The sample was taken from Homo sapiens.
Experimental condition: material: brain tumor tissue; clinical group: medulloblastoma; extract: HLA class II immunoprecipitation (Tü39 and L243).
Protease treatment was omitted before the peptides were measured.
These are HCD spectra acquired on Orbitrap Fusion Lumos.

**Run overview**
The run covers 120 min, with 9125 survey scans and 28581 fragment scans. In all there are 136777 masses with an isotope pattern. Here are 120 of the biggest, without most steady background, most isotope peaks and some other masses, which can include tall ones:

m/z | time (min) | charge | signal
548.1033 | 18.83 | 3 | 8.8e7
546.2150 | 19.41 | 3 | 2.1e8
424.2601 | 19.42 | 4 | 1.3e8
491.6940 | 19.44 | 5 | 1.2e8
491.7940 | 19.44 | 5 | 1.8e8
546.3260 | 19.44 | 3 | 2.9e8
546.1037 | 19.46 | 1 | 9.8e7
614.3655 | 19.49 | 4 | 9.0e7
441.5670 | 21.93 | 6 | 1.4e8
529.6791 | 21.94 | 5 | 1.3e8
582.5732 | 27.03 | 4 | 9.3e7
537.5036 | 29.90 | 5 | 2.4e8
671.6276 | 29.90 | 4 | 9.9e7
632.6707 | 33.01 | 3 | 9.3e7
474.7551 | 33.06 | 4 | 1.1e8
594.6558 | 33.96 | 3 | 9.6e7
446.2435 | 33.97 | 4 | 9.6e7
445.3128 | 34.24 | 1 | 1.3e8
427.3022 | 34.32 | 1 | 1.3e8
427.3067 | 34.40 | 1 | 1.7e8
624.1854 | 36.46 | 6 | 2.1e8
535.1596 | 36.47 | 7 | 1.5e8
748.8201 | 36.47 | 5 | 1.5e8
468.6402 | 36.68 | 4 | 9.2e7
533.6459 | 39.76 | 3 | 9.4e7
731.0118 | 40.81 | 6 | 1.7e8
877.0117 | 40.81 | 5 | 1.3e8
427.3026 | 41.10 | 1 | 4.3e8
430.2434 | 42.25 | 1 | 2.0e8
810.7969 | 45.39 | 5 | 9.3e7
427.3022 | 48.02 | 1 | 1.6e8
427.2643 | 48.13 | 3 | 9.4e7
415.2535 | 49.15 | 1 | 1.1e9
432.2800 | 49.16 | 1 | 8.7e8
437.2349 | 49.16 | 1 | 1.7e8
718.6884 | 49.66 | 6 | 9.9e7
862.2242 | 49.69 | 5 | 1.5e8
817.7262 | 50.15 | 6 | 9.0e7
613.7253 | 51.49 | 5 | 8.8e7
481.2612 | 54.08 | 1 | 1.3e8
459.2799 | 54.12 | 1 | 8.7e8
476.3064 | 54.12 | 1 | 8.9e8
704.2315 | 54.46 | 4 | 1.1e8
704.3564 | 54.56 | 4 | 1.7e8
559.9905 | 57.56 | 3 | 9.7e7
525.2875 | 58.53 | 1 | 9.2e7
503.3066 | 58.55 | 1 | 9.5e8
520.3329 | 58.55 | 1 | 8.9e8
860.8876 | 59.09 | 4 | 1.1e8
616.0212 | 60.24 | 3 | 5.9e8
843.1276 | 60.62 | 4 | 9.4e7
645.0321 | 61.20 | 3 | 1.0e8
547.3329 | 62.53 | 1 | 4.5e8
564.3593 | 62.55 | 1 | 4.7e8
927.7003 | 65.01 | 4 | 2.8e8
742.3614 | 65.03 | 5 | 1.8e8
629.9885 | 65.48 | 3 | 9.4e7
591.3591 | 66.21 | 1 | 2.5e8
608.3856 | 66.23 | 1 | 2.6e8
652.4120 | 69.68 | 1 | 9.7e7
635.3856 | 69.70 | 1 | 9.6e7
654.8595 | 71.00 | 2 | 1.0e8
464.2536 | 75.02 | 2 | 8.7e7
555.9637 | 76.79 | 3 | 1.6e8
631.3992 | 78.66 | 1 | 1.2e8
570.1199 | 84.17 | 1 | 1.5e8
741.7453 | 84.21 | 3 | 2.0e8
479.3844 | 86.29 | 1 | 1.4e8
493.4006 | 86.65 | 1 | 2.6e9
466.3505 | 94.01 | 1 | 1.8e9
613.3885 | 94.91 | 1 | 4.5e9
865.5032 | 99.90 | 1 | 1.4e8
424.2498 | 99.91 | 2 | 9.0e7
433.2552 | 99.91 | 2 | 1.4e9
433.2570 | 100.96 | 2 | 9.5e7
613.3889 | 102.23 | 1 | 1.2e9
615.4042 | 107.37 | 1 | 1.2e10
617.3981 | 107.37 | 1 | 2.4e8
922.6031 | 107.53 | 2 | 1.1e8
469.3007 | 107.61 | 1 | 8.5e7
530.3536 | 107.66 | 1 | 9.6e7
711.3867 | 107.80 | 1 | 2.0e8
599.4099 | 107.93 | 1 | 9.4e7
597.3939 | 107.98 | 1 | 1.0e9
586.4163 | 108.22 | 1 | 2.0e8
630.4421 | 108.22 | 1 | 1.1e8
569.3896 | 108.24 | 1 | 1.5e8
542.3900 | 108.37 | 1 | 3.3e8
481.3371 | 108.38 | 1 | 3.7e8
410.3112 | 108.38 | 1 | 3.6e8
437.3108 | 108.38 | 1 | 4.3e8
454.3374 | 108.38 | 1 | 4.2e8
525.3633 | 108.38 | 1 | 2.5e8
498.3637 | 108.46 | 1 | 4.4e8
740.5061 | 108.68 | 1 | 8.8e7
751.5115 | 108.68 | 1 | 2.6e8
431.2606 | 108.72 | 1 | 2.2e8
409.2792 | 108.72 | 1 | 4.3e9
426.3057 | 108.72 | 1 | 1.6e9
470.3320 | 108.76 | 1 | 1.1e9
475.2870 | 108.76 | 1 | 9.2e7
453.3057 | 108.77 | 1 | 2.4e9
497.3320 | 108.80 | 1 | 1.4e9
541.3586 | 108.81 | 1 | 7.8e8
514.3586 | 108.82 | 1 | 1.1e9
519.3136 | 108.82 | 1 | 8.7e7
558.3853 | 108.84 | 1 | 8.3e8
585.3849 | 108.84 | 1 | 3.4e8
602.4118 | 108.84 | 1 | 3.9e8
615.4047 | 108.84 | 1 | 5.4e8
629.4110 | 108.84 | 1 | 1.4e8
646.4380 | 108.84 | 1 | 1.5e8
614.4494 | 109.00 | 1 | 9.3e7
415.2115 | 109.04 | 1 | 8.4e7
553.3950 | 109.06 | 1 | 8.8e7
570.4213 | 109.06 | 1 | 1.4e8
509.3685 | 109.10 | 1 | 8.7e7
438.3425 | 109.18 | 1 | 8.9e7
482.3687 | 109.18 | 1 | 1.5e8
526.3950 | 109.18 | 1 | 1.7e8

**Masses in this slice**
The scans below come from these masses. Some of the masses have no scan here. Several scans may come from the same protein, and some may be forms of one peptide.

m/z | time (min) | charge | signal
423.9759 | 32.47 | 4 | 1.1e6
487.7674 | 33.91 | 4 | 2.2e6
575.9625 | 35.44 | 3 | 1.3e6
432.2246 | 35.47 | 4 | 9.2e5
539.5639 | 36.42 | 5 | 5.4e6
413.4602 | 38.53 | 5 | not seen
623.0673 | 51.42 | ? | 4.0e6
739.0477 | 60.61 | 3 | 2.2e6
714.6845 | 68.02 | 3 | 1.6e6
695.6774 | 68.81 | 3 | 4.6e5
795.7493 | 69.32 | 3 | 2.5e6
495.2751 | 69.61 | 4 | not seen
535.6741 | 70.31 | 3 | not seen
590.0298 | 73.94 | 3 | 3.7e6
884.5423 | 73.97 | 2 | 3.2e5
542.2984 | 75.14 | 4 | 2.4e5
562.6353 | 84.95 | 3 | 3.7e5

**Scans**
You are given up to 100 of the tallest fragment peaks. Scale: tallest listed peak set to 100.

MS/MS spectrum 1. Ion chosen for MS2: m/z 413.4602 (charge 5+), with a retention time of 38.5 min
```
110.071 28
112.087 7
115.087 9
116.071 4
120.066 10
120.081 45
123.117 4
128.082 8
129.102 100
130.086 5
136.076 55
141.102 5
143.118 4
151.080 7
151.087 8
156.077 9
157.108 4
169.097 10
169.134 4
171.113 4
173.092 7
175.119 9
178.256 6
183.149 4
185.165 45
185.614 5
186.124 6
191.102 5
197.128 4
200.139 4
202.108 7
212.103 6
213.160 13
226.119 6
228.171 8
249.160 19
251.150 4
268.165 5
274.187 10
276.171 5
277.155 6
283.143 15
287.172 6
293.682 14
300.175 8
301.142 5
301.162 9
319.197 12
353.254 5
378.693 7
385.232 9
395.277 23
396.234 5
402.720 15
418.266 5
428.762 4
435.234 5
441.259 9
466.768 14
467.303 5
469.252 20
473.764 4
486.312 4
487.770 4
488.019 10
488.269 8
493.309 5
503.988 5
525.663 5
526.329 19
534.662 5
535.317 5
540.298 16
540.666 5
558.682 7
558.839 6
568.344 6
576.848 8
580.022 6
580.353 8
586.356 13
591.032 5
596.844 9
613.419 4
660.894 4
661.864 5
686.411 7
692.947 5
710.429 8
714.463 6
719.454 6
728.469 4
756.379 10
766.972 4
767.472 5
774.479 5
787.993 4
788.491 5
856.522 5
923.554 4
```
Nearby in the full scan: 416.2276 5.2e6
Likeliest peptide: IVLYFKLRSKKTPAVKAT
Chance of being right: 0.99
Runners-up: none found
From: ATP synthase F(0) complex subunit k, mitochondrial (ATP5MK, Q96IX5)
Annotated peaks:
ion	m/z
immonium R-NH3	112.087
y1	120.066
immonium F	120.081
immonium Y	136.076
y2-H2O	173.092
a2	185.165
y2	191.102
b2	213.160
internal-PAV	268.165
y6 2+	293.682
y3	319.197
y4	418.266
b12 3+	493.309
b13 3+	525.663
y6-H2O	568.344
y15 3+	580.022
y15 3+ iso1	580.353
y6	586.356
y13 2+	714.463
b13 2+	787.993
b13 2+ iso1	788.491

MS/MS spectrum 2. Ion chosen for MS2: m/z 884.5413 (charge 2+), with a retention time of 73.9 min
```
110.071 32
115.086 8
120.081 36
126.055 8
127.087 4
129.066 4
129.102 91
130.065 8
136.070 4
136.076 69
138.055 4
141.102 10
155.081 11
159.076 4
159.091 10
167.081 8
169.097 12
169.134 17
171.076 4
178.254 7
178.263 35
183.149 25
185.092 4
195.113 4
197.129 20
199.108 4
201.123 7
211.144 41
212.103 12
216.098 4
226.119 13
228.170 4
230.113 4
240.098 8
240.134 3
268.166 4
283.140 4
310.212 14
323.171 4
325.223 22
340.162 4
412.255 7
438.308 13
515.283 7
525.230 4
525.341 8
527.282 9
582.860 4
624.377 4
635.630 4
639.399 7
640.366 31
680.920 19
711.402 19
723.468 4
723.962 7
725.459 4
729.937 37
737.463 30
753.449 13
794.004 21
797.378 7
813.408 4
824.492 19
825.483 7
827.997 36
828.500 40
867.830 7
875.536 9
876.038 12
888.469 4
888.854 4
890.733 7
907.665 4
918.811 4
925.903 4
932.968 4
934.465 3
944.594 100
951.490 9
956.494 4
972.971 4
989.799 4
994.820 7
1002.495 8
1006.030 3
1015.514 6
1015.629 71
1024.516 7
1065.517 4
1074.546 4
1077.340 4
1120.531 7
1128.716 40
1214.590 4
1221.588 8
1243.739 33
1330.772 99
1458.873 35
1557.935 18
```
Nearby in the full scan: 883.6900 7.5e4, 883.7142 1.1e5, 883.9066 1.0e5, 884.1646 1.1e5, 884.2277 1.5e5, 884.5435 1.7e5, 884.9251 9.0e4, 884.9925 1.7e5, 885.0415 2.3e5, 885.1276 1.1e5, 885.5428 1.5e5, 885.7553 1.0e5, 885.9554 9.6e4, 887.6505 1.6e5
Likeliest peptide: IPVKSDIAPVARLLIY
Chance of being right: 0.99
Runners-up: none found
From: Alpha-2-macroglobulin (A2M, P01023)
Annotated peaks:
ion	m/z
immonium Y	136.076
internal-AP-CO	141.102
internal-AP	169.097
internal-PV-CO	169.134
a2	183.149
internal-PV	197.129
b2	211.144
internal-VK	228.170
internal-APV	268.166
b3	310.212
internal-PVK	325.223
internal-PVKS	412.255
b4	438.308
b5	525.341
internal-PVKSD	527.282
b12 2+	624.377
b6	640.366
b13 2+	680.920
a7	725.459
y13 2+	729.937
b14 2+	737.463
b7	753.449
b15 2+	794.004
b8	824.492
y15 2+	827.997
y15 2+ iso1	828.500
precursor-H2O 2+	875.536
precursor-H2O 2+ iso1	876.038
y8	944.594
y9	1015.629
y10	1128.716
y11	1243.739
y12	1330.772
y13	1458.873
y14	1557.935

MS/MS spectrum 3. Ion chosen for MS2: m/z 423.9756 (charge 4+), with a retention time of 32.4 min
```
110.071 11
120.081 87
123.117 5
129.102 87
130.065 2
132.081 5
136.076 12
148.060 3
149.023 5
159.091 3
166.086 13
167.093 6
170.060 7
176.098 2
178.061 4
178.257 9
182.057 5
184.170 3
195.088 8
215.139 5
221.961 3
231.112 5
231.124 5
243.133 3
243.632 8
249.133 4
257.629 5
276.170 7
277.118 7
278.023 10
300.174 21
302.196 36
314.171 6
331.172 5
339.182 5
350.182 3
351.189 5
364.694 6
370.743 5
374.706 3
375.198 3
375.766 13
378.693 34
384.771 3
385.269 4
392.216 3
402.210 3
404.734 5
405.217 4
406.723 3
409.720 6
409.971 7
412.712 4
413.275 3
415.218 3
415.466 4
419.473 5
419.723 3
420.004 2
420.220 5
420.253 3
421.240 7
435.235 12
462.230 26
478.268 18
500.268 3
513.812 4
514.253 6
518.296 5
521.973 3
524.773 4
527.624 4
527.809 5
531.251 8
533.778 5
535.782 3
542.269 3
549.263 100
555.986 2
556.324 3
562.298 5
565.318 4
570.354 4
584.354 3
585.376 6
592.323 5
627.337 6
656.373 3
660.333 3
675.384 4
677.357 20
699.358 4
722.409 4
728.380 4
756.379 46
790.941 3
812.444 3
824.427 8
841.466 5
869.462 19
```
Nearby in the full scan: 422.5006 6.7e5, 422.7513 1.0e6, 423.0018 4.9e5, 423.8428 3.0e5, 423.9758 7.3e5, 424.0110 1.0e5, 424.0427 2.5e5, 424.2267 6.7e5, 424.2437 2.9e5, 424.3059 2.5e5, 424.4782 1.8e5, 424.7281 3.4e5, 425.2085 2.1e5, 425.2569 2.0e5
Likeliest peptide: GHRYIEIFKSSRAE
Chance of being right: 0.99
Runners-up: none found
From: Heterogeneous nuclear ribonucleoprotein H (HNRNPH1, P31943) (or a close relative)
Annotated peaks:
ion	m/z
immonium H	110.071
immonium F	120.081
immonium Y	136.076
y1	148.060
a2	167.093
b3 2+	176.098
b2	195.088
internal-IE-CO	215.139
internal-IE	243.133
b4 2+	257.629
internal-FK	276.170
b5 2+	314.171
internal-SSR	331.172
y6 2+	339.182
b3	351.189
y3	375.198
b6 2+	378.693
internal-SSRA	402.210
y13 4+	409.720
y13 4+ iso1	409.971
y7 2+	412.712
precursor-H2O 4+	419.473
precursor-NH3 4+	419.723
b7 2+	435.235
y4	462.230
y12 3+	500.268
b4	514.253
internal-EIFK	518.296
y9-H2O 2+	524.773
y5-H2O	531.251
y9 2+	533.778
y5	549.263
internal-RYIE	562.298
b5	627.337
y6-NH3	660.333
y6	677.357
a6	728.380
b6	756.379
y7	824.427
a7	841.466
b7	869.462

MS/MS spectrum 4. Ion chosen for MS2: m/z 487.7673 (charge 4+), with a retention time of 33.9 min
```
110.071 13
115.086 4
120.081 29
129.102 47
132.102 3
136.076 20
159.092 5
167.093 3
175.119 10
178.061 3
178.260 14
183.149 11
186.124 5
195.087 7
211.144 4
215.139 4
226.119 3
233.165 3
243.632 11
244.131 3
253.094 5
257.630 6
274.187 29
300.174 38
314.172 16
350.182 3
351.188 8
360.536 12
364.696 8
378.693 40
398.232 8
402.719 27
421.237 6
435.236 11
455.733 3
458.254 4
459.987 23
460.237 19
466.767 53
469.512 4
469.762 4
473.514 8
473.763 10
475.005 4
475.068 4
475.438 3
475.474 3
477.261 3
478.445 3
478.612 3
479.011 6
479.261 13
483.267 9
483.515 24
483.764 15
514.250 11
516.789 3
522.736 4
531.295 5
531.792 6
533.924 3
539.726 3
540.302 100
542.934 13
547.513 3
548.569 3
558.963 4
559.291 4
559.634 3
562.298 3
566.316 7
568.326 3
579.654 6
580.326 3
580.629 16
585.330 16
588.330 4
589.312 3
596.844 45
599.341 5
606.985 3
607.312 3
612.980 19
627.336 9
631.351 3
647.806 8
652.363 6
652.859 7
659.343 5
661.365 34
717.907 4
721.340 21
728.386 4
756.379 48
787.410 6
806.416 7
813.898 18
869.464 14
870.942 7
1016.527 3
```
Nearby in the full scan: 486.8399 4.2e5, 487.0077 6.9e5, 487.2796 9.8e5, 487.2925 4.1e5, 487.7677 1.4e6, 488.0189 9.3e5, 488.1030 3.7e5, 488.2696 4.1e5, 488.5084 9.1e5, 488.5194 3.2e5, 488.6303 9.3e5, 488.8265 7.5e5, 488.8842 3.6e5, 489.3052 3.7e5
Compared with scan 3, the neutral mass is about 255.17 Da heavier. Recurring here: scan 3's b4, b4 2+, b5, b5 2+, b6, b6 2+, b7 and b7 2+. Moved by the same mass, divided by the ion's charge: scan 3's y6 2+ to 466.767 (y8 2+ here), y7 2+ to 540.302 (y9 2+ here), y9 2+ to 661.365 (y11 2+ here), y12 3+ to 585.330 (y14 3+ here), y13 4+ to 473.514 (y15 4+ here).
Likeliest peptide: GHRYIEIFKSSRAEVR
Chance of being right: 0.99
Runners-up: none found
From: Heterogeneous nuclear ribonucleoprotein H (HNRNPH1, P31943) (or a close relative)
Annotated peaks:
ion	m/z
immonium H	110.071
immonium F	120.081
immonium Y	136.076
a2	167.093
y1	175.119
b2	195.087
b4 2+	257.630
y2	274.187
b5 2+	314.172
b3	351.188
y9 3+	360.536
b6 2+	378.693
y10 3+	398.232
y7 2+	402.719
b7 2+	435.236
y8-NH3 2+	458.254
y8 2+	466.767
y15 4+	473.514
y15 4+ iso1	473.763
precursor-H2O 4+	483.267
precursor-NH3 4+	483.515
precursor-NH3 4+ iso1	483.764
b4	514.250
y9-H2O 2+	531.295
y9-NH3 2+	531.792
y9 2+	540.302
b14 3+	558.963
internal-RYIE	562.298
y14 3+	585.330
y10-NH3 2+	588.330
y10 2+	596.844
a5	599.341
b5	627.336
y11-H2O 2+	652.363
y11-H2O 2+ iso1	652.859
y11 2+	661.365
y12 2+	717.907
a6	728.386
b6	756.379
y7-NH3	787.410
b7	869.464
b8	1016.527

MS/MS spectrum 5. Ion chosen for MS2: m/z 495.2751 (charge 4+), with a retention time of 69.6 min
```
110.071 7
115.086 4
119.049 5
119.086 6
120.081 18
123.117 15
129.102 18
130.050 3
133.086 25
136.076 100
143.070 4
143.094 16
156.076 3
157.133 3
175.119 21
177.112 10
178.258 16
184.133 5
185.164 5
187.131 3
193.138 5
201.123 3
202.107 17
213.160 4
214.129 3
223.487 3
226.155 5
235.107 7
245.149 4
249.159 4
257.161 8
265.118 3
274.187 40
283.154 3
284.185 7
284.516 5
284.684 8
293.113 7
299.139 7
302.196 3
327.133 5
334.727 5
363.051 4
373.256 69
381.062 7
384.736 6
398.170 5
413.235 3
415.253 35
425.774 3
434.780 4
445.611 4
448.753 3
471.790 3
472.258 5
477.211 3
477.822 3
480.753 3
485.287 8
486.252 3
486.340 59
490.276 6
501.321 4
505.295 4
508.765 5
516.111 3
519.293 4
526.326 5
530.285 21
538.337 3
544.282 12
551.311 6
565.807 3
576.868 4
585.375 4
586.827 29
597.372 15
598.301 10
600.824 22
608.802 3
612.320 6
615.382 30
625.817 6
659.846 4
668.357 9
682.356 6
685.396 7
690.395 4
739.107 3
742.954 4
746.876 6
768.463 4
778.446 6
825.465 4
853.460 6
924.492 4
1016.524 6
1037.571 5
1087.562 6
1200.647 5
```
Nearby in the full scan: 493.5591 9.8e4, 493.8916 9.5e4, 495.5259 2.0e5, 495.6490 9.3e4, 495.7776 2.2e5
Likeliest peptide: IREKYYYALYELVVR
Chance of being right: 0.99
Runners-up: none found
From: Laminin subunit beta-2 (LAMB2, P55268)
Annotated peaks:
ion	m/z
immonium Y	136.076
y1	175.119
internal-LV-CO	185.164
y3 2+	187.131
internal-LV	213.160
internal-YA	235.107
y2-NH3	257.161
internal-YE-CO	265.118
y2	274.187
internal-YE	293.113
internal-YY-CO	299.139
internal-YY	327.133
y3	373.256
internal-YYA	398.170
y4	486.340
b7 2+	508.765
b8 2+	544.282
y5-H2O	597.372
b9 2+	600.824
y5	615.382
b10 2+	682.356
b5	690.395
b11 2+	746.876
y6	778.446
a6	825.465
b6	853.460
y14-NH3 2+	924.492
b7	1016.524
b8	1087.562
b9	1200.647

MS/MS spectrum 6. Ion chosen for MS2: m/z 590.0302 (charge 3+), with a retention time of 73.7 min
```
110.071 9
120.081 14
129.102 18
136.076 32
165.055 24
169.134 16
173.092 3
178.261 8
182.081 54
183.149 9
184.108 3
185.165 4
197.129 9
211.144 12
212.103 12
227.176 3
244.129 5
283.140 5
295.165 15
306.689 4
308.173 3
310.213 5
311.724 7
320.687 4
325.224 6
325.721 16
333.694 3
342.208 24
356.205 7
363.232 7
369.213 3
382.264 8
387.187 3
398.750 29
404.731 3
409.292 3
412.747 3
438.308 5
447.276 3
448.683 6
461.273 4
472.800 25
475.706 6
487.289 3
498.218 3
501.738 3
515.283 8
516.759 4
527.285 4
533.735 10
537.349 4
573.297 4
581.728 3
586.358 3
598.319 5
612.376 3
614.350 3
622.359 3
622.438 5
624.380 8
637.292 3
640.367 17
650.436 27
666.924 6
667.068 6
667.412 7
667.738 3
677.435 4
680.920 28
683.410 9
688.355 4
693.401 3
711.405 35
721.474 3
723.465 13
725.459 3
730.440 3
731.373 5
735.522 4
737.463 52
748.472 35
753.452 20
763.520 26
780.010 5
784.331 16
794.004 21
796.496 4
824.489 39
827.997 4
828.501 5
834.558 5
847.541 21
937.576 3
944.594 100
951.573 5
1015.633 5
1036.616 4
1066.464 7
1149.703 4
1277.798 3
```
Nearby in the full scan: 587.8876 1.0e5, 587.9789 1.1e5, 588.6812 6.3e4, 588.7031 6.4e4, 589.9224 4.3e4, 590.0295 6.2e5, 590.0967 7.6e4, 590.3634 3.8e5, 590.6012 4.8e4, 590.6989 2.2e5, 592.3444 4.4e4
The same neutral mass as scan 2, in a different charge state and at about the same time. Shared peaks include scan 2's b8, b12 2+, b13 2+, b14 2+, b15 2+, y8, y9 and y15 2+.
Likeliest peptide: IPVKSDIAPVARLLIY
Chance of being right: 0.99
Runners-up: none found
From: Alpha-2-macroglobulin (A2M, P01023)
Annotated peaks:
ion	m/z
immonium Y	136.076
internal-PV-CO	169.134
y1	182.081
a2	183.149
internal-PV	197.129
b2	211.144
internal-LL	227.176
y2	295.165
b3	310.213
b6 2+	320.687
internal-PVK	325.224
internal-SDIA	387.187
b8 2+	412.747
b4	438.308
b9 2+	461.273
y8 2+	472.800
internal-PVKSD	527.285
internal-PVARL	537.349
a6	612.376
b6-H2O	622.359
b12 2+	624.380
b6	640.367
internal-PVARLL	650.436
y5	677.435
b13 2+	680.920
a7	725.459
b14 2+	737.463
y6	748.472
b7	753.452
b15 2+	794.004
a8	796.496
b8	824.489
y15 2+	827.997
y15 2+ iso1	828.501
y7	847.541
y8	944.594
y9	1015.633

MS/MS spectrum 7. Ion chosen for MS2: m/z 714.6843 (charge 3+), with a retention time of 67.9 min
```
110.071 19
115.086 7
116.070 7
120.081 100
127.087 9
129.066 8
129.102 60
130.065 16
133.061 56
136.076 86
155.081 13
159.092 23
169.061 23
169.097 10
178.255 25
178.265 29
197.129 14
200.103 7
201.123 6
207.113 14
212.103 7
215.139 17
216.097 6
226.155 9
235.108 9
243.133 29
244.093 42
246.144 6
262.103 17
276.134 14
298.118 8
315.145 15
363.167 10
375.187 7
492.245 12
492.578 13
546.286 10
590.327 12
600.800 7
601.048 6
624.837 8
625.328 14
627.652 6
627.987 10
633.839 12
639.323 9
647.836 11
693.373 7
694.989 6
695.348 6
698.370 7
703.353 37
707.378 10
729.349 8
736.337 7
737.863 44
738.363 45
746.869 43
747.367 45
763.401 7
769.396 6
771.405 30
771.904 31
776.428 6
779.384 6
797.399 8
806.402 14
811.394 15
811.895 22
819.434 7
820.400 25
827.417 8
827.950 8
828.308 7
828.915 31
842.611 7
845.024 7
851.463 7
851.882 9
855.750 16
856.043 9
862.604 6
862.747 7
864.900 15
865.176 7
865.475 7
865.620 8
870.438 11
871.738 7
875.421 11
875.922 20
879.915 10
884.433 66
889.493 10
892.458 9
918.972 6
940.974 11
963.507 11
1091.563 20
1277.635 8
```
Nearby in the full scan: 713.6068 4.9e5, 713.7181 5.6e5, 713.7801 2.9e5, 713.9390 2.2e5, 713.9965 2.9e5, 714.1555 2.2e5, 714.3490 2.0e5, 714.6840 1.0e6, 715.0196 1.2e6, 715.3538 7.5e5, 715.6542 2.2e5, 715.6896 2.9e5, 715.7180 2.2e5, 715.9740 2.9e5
Likeliest peptide: (pyro)-QDPKGNRIAQWQSFQLEGG
Chance of being right: 0.99
Runners-up: none found
From: Alpha-2-macroglobulin (A2M, P01023)
Annotated peaks:
ion	m/z
immonium F	120.081
y2	133.061
immonium W	159.092
y3-H2O	244.093
y3	262.103
internal-QSF	363.167
y4	375.187
b10 2+	546.286
b11 2+	639.323
b12 2+	703.353
b13-H2O 2+	737.863
b13-NH3 2+	738.363
b13 2+	746.869
b13 2+ iso1	747.367
b7	779.384
b14-H2O 2+	811.394
b14-NH3 2+	811.895
b14 2+	820.400
b15-NH3 2+	875.922
b15 2+	884.433
b8	892.458
b16 2+	940.974
b9	963.507
b10	1091.563
b11	1277.635

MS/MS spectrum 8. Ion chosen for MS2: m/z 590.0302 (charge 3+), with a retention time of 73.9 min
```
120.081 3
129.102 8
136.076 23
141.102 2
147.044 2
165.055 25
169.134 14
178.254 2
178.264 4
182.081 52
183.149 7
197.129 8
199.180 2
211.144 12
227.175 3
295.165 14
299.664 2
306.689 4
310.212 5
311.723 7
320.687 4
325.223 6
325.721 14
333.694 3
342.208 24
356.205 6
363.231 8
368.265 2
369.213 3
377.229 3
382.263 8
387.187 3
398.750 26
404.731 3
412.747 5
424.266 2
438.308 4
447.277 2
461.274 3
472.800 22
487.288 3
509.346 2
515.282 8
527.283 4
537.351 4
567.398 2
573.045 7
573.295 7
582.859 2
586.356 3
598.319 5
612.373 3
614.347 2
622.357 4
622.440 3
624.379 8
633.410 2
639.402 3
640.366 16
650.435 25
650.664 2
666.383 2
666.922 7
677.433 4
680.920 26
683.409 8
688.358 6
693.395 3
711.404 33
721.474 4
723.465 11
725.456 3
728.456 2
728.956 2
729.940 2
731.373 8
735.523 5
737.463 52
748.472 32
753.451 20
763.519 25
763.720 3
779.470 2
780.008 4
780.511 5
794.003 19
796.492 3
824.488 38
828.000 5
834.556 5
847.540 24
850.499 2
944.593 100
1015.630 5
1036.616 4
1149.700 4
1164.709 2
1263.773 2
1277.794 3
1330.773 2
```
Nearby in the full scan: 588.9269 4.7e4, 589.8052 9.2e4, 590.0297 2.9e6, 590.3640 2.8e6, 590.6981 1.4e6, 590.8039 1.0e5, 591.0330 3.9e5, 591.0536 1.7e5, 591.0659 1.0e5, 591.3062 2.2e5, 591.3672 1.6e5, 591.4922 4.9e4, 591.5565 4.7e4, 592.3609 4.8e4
The same precursor as scan 6 and at about the same time. Shared peaks include scan 6's y2, y5, y6, y7, y8, y8 2+, y9 and y15 2+.
Likeliest peptide: IPVKSDIAPVARLLIY
Chance of being right: 0.99
Runners-up: none found
From: Alpha-2-macroglobulin (A2M, P01023)
Annotated peaks:
ion	m/z
immonium Y	136.076
internal-PV-CO	169.134
y1	182.081
a2	183.149
internal-PV	197.129
internal-LL-CO	199.180
b2	211.144
internal-LL	227.175
y2	295.165
b3	310.212
b6 2+	320.687
internal-PVK	325.223
b7 2+	377.229
internal-SDIA	387.187
b8 2+	412.747
internal-PVAR	424.266
b4	438.308
b9 2+	461.274
y8 2+	472.800
internal-PVKSD	527.283
internal-PVARL	537.351
a6	612.373
b6-H2O	622.357
b12 2+	624.379
b6	640.366
internal-PVARLL	650.435
y5	677.433
b13 2+	680.920
a7	725.456
b14-H2O 2+	728.456
b14-H2O 2+ iso1	728.956
y13 2+	729.940
b14 2+	737.463
y6	748.472
b7	753.451
y14 2+	779.470
b15 2+	794.003
a8	796.492
b8	824.488
y15 2+	828.000
y7	847.540
y8	944.593
y9	1015.630
y12	1330.773

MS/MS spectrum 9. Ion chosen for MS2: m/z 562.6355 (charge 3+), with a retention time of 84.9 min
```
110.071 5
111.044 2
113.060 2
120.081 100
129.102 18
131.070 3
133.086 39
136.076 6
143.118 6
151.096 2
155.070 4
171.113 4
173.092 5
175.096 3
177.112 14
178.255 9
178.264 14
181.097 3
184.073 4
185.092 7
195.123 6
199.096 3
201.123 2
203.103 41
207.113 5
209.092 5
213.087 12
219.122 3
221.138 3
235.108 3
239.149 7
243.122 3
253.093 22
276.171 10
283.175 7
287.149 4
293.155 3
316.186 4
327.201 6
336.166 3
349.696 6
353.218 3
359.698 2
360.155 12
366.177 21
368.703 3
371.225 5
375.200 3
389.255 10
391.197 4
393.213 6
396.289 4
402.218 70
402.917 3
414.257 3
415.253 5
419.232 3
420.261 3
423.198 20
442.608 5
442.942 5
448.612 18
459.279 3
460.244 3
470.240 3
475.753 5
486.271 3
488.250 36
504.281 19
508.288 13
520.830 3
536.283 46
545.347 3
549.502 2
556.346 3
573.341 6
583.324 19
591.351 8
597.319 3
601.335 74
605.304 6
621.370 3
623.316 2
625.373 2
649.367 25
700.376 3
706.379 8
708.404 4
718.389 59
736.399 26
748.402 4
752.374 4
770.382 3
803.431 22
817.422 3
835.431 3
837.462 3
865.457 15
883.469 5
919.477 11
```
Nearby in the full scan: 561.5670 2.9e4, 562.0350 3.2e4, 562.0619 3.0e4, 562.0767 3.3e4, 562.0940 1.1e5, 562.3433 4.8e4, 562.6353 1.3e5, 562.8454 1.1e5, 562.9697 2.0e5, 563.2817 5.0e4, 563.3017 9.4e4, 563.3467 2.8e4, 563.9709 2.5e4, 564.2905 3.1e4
Likeliest peptide: DHIGIISFPDFKIPS
Chance of being right: 0.99
Runners-up: none found
From: Complement C5 (C5, P01031)
Annotated peaks:
ion	m/z
immonium H	110.071
immonium F	120.081
internal-IG-CO	143.118
internal-IG	171.113
y2-H2O	185.092
internal-IS	201.123
y2	203.103
internal-SF-CO	207.113
internal-PD	213.087
internal-SF	235.108
b2	253.093
internal-FK	276.171
y3	316.186
b7-H2O 2+	359.698
internal-FPD	360.155
b3	366.177
b7 2+	368.703
internal-FKI	389.255
internal-DFK	391.197
y7-H2O 2+	393.213
y7 2+	402.218
b4	423.198
y8 2+	475.753
internal-PDFK	488.250
internal-DFKI	504.281
a5	508.288
b5	536.283
y5-H2O	573.341
y5	591.351
internal-PDFKI	601.335
a6	621.370
b6	649.367
y6	706.379
y13-H2O 2+	708.404
b7-H2O	718.389
b7	736.399
y7	803.431
b8-H2O	865.457
b8	883.469

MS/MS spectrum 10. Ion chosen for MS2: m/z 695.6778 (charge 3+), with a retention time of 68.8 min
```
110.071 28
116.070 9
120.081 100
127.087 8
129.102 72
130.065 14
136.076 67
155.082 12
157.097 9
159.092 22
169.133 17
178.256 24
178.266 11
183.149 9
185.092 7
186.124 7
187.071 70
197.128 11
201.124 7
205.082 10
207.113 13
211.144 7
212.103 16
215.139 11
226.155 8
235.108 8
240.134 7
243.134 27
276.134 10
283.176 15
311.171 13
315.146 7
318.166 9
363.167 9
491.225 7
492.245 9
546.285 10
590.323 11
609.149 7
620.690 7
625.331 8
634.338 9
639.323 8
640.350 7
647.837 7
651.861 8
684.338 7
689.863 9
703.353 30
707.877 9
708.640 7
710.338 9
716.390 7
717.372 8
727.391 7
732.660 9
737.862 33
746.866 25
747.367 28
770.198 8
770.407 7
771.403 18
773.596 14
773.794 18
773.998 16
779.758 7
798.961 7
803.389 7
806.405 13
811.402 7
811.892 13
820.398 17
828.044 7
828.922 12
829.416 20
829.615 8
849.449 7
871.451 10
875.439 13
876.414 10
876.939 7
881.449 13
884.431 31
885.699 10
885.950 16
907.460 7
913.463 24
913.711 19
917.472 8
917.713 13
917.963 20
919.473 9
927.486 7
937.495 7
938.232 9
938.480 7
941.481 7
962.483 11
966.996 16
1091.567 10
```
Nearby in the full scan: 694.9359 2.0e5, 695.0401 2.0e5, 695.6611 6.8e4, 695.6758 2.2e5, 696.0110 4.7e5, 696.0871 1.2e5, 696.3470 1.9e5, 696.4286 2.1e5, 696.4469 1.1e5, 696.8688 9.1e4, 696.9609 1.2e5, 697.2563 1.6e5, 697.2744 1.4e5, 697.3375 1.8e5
Against scan 7, this peptide measures about 57.02 Da lighter. Recurring here: scan 7's b10, b10 2+, b11 2+, b12 2+, b13 2+, b14 2+ and b15 2+. Moved by the same mass: that scan's y3 to 205.082 (y2 here), y4 to 318.166 (y3 here).
Likeliest peptide: (pyro)-QDPKGNRIAQWQSFQLEG
Chance of being right: 0.90
Runners-up: none found
From: Alpha-2-macroglobulin (A2M, P01023)
Annotated peaks:
ion	m/z
immonium F	120.081
immonium W	159.092
y2-H2O	187.071
y2	205.082
internal-PKG	283.176
y3	318.166
internal-QSF	363.167
b5-H2O	491.225
b10 2+	546.285
b11 2+	639.323
b12 2+	703.353
b13-H2O 2+	737.862
b13 2+	746.866
b13 2+ iso1	747.367
b14-H2O 2+	811.402
b14-NH3 2+	811.892
b14 2+	820.398
b8-NH3	875.439
y15 2+	881.449
b15 2+	884.431
b10	1091.567

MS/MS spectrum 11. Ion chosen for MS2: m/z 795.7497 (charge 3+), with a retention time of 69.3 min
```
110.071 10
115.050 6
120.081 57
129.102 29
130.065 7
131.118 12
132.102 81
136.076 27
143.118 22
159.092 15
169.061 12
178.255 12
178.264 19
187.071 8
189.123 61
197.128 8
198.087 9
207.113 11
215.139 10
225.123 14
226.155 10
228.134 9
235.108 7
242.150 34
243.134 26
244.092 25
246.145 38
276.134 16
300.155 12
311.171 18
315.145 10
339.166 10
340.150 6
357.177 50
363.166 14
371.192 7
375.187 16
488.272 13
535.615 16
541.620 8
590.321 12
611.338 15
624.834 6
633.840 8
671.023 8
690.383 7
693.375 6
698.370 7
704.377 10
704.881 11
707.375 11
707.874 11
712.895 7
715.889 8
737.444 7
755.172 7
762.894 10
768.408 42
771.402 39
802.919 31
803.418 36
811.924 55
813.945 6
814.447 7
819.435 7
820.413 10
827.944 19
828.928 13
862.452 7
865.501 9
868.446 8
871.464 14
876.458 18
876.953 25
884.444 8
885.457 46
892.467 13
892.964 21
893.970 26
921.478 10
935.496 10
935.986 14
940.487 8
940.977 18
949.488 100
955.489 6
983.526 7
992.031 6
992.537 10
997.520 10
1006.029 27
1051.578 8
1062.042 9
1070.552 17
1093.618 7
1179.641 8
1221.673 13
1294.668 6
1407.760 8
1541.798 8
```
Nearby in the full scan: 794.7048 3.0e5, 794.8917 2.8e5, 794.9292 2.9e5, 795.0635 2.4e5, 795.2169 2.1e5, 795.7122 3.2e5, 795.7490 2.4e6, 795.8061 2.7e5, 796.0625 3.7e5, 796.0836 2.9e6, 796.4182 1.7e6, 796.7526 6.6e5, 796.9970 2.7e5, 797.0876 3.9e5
Likeliest peptide: IQDPKGNRIAQWQSFQLEGGL
Chance of being right: 0.99
Runners-up: none found
From: Alpha-2-macroglobulin (A2M, P01023)
Annotated peaks:
ion	m/z
internal-GG	115.050
immonium F	120.081
y1	132.102
immonium W	159.092
internal-EG-H2O	169.061
internal-EG	187.071
y2	189.123
internal-SF-CO	207.113
internal-LE-CO	215.139
b2-NH3	225.123
internal-PK	226.155
y3-H2O	228.134
internal-SF	235.108
b2	242.150
internal-LE	243.134
internal-QD	244.092
y3	246.145
internal-FQ	276.134
internal-LEG	300.155
b6-H2O 2+	311.171
internal-QW	315.145
b3-H2O	339.166
b3-NH3	340.150
b3	357.177
internal-QSF	363.166
internal-QLE	371.192
y4	375.187
y5	488.272
b11 2+	611.338
b12 2+	704.377
b12 2+ iso1	704.881
b13 2+	768.408
b14-H2O 2+	802.919
b14-NH3 2+	803.418
b14 2+	811.924
b15-H2O 2+	876.458
b15-NH3 2+	876.953
b15 2+	885.457
b8-NH3	892.467
b16-H2O 2+	940.487
b16-NH3 2+	940.977
b16 2+	949.488
b17-NH3 2+	997.520
b17 2+	1006.029
b18-NH3 2+	1062.042
b18 2+	1070.552
b10	1093.618
b11	1221.673
b12	1407.760

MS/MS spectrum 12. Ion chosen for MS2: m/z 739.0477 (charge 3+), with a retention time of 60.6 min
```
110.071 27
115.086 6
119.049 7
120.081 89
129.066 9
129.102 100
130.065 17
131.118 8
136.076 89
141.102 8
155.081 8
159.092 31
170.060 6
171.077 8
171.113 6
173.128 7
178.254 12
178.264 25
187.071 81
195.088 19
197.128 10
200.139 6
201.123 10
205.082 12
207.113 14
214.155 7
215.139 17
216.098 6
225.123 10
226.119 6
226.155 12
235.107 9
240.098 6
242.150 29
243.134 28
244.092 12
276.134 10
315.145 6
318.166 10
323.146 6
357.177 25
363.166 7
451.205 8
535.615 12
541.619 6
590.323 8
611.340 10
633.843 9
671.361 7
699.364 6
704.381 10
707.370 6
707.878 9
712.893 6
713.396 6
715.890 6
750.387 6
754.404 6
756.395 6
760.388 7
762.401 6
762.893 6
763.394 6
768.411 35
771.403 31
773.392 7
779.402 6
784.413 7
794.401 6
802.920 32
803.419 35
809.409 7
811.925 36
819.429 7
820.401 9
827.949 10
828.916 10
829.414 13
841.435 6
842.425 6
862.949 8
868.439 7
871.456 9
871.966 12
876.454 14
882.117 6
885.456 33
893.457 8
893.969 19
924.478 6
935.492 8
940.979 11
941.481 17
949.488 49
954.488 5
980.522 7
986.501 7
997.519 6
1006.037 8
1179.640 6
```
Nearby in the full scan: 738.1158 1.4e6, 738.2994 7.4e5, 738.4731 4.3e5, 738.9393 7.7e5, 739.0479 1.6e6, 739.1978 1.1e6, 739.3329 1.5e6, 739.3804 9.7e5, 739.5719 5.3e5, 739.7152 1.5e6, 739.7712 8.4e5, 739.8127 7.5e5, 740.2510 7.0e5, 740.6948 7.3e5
Compared with scan 11, this peptide measures about 170.11 Da lighter. Shared peaks include scan 11's b3, b11 2+, b12 2+, b13 2+, b14 2+, b15 2+, b16 2+ and b17 2+. Shifted by that mass: that scan's y4 to 205.082 (y2 here), y5 to 318.166 (y3 here).
Likeliest peptide: IQDPKGNRIAQWQSFQLEG
Chance of being right: 0.99
Runners-up: none found
From: Alpha-2-macroglobulin (A2M, P01023)
Annotated peaks:
ion	m/z
immonium F	120.081
immonium W	159.092
y2-H2O	187.071
y2	205.082
a2	214.155
b2-NH3	225.123
b2	242.150
y3	318.166
b3	357.177
internal-QSF	363.166
b11 2+	611.340
b12 2+	704.381
b13 2+	768.411
b14-H2O 2+	802.920
b14-NH3 2+	803.419
b14 2+	811.925
b15-H2O 2+	876.454
b15 2+	885.456
b16-NH3 2+	940.979
b16-NH3 2+ iso1	941.481
b16 2+	949.488
b17-NH3 2+	997.519
b17 2+	1006.037

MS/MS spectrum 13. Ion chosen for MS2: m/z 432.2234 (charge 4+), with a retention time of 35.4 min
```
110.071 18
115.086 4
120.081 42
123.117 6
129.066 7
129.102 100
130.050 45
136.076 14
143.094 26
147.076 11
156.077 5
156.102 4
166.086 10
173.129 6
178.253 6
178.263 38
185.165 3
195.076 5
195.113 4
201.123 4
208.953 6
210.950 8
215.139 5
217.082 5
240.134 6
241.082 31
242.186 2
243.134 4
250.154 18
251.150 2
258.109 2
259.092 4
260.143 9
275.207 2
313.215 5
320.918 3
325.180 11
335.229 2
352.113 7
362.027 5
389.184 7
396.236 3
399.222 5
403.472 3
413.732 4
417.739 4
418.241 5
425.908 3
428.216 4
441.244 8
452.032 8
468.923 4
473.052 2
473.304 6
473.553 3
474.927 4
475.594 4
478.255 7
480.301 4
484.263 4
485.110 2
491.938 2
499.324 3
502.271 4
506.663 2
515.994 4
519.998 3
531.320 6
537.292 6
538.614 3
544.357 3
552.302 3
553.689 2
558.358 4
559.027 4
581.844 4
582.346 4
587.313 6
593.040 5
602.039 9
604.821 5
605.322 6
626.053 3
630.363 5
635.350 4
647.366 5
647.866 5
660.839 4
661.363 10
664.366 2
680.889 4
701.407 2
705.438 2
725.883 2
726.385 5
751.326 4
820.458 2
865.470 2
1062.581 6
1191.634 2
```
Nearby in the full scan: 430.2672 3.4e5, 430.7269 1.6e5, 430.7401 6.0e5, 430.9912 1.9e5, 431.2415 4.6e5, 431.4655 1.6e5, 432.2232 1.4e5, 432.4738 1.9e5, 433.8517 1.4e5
Likeliest peptide: MKELKAYKSELEEQ
Chance of being right: 0.99
Runners-up: none found
From: Apolipoprotein E (APOE, P02649)
Annotated peaks:
ion	m/z
y1-H2O	129.066
y1-NH3	130.050
immonium Y	136.076
y1	147.076
y2-H2O	258.109
y2-NH3	259.092
b2	260.143
b3	389.184
b11 3+	441.244
b12 3+	484.263
b4	502.271
b10 2+	604.821
b10 2+ iso1	605.322
b5	630.363
y11-NH3 2+	660.839
b11 2+	661.363
b6	701.407
b12 2+	725.883

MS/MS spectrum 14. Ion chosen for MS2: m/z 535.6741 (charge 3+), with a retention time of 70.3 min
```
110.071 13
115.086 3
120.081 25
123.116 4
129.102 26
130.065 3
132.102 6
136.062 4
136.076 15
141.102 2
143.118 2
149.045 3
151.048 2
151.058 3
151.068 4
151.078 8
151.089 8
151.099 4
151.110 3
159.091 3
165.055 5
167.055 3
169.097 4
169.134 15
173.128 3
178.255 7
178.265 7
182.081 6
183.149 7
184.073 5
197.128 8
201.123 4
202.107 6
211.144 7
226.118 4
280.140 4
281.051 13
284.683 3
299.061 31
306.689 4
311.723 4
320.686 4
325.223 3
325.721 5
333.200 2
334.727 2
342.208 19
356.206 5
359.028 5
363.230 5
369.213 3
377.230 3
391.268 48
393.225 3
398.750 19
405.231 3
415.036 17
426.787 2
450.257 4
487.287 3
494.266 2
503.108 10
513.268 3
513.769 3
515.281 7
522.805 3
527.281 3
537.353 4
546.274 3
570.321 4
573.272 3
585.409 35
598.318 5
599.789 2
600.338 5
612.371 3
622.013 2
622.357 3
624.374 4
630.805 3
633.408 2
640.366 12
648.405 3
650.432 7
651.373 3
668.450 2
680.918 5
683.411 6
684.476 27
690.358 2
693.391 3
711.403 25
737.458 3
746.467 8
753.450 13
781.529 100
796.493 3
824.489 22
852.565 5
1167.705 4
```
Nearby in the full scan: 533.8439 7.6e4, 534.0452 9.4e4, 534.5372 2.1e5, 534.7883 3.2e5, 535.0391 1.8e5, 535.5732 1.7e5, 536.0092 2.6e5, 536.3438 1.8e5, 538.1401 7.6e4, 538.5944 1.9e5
Compared with scan 2, the neutral mass is about 163.07 Da lighter. Recurring here: that scan's b2, b6, b7, b8, b12 2+, b13 2+ and b14 2+. Shifted by that mass, divided by the ion's charge: scan 2's y8 to 781.529 (y7 here), y9 to 852.565 (y8 here), y12 to 1167.705 (y11 here), y13 2+ to 648.405 (y12 2+ here), y15 2+ to 746.467 (y14 2+ here).
Likeliest peptide: IPVKSDIAPVARLLI
Chance of being right: 0.99
Runners-up: none found
From: Alpha-2-macroglobulin (A2M, P01023)
Annotated peaks:
ion	m/z
y1	132.102
a2	183.149
b2	211.144
b6 2+	320.686
internal-PVK	325.223
b7 2+	377.230
y7 2+	391.268
y8 2+	426.787
internal-PVKSD	527.281
internal-PVARL	537.353
y5	585.409
a6	612.371
b6-H2O	622.357
b12 2+	624.374
b6	640.366
y12 2+	648.405
internal-PVARLL	650.432
b13 2+	680.918
y6	684.476
b14 2+	737.458
y14 2+	746.467
b7	753.450
y7	781.529
a8	796.493
b8	824.489
y8	852.565
y11	1167.705

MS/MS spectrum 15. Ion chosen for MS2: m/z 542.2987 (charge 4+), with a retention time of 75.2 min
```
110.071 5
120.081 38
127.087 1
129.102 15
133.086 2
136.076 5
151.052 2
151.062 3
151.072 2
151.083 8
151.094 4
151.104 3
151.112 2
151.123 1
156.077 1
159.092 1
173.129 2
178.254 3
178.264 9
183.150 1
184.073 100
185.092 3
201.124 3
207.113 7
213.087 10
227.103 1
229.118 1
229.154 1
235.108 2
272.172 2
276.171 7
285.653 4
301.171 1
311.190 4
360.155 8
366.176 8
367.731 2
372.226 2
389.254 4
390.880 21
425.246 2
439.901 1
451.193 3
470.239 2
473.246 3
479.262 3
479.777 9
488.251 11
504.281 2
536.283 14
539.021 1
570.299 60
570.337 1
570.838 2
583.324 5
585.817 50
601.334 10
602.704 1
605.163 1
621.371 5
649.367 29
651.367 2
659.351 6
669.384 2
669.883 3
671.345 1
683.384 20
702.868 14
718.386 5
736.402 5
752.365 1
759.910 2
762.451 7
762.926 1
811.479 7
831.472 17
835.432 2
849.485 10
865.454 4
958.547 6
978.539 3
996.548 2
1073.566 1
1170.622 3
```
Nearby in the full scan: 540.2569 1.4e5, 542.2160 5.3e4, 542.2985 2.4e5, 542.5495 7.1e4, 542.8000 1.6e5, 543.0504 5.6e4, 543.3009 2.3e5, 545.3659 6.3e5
Likeliest peptide: IDHIGIISFPDFKIPSNPR
Chance of being right: 0.99
Runners-up: none found
From: Complement C5 (C5, P01031)
Annotated peaks:
ion	m/z
immonium H	110.071
immonium F	120.081
internal-PS	185.092
a2	201.124
internal-SF-CO	207.113
internal-PD	213.087
b2	229.118
internal-SF	235.108
y2	272.172
internal-FK	276.171
y5 2+	285.653
internal-FPD	360.155
b3	366.176
internal-FKI	389.254
y10 3+	390.880
b8 2+	425.246
y11 3+	439.901
y4	473.246
b4	479.262
y8 2+	479.777
internal-PDFK	488.251
internal-DFKI	504.281
b5	536.283
y5	570.299
y10 2+	585.817
internal-PDFKI	601.334
a6	621.371
b6	649.367
y11 2+	659.351
y6	683.384
y12 2+	702.868
b7	762.451
y7	811.479
b8-H2O	831.472
b8	849.485
y8	958.547
b9-H2O	978.539
b9	996.548
y9	1073.566
y10	1170.622

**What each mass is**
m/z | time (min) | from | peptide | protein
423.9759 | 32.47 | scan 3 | GHRYIEIFKSSRAE | HNRNPH1 (or a close relative)
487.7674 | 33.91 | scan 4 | GHRYIEIFKSSRAEVR | HNRNPH1 (or a close relative)
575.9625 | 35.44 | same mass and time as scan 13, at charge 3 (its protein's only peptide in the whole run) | MKELKAYKSELEEQ | APOE (rests on one peptide)
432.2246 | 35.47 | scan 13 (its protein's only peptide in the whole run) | MKELKAYKSELEEQ | APOE (rests on one peptide)
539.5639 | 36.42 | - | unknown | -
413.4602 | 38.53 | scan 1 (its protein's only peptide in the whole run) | IVLYFKLRSKKTPAVKAT | ATP5MK (rests on one peptide)
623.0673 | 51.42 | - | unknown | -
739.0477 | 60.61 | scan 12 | IQDPKGNRIAQWQSFQLEG | A2M
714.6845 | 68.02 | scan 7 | (pyro)-QDPKGNRIAQWQSFQLEGG | A2M
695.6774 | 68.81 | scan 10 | (pyro)-QDPKGNRIAQWQSFQLEG | A2M
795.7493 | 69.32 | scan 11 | IQDPKGNRIAQWQSFQLEGGL | A2M
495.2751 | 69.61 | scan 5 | IREKYYYALYELVVR | LAMB2
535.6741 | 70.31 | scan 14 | IPVKSDIAPVARLLI | A2M
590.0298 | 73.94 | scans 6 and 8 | IPVKSDIAPVARLLIY | A2M
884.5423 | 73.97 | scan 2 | IPVKSDIAPVARLLIY | A2M
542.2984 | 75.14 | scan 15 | IDHIGIISFPDFKIPSNPR | C5
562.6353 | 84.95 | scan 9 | DHIGIISFPDFKIPS | C5

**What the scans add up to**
- Scans 2, 6, 7, 8, 10, 11, 12 and 14: 6 peptides of Alpha-2-macroglobulin (A2M, P01023). These scans cover residues 167-187 and 528-543 of its 1474 residues.
- Scans 3 and 4: 2 peptides of Heterogeneous nuclear ribonucleoprotein H (HNRNPH1, P31943). These scans cover residues 177-192 of its 449 residues. Each could also come from a close relative.
- Scans 9 and 15: 2 peptides of Complement C5 (C5, P01031). These scans cover residues 177-195 of its 1676 residues.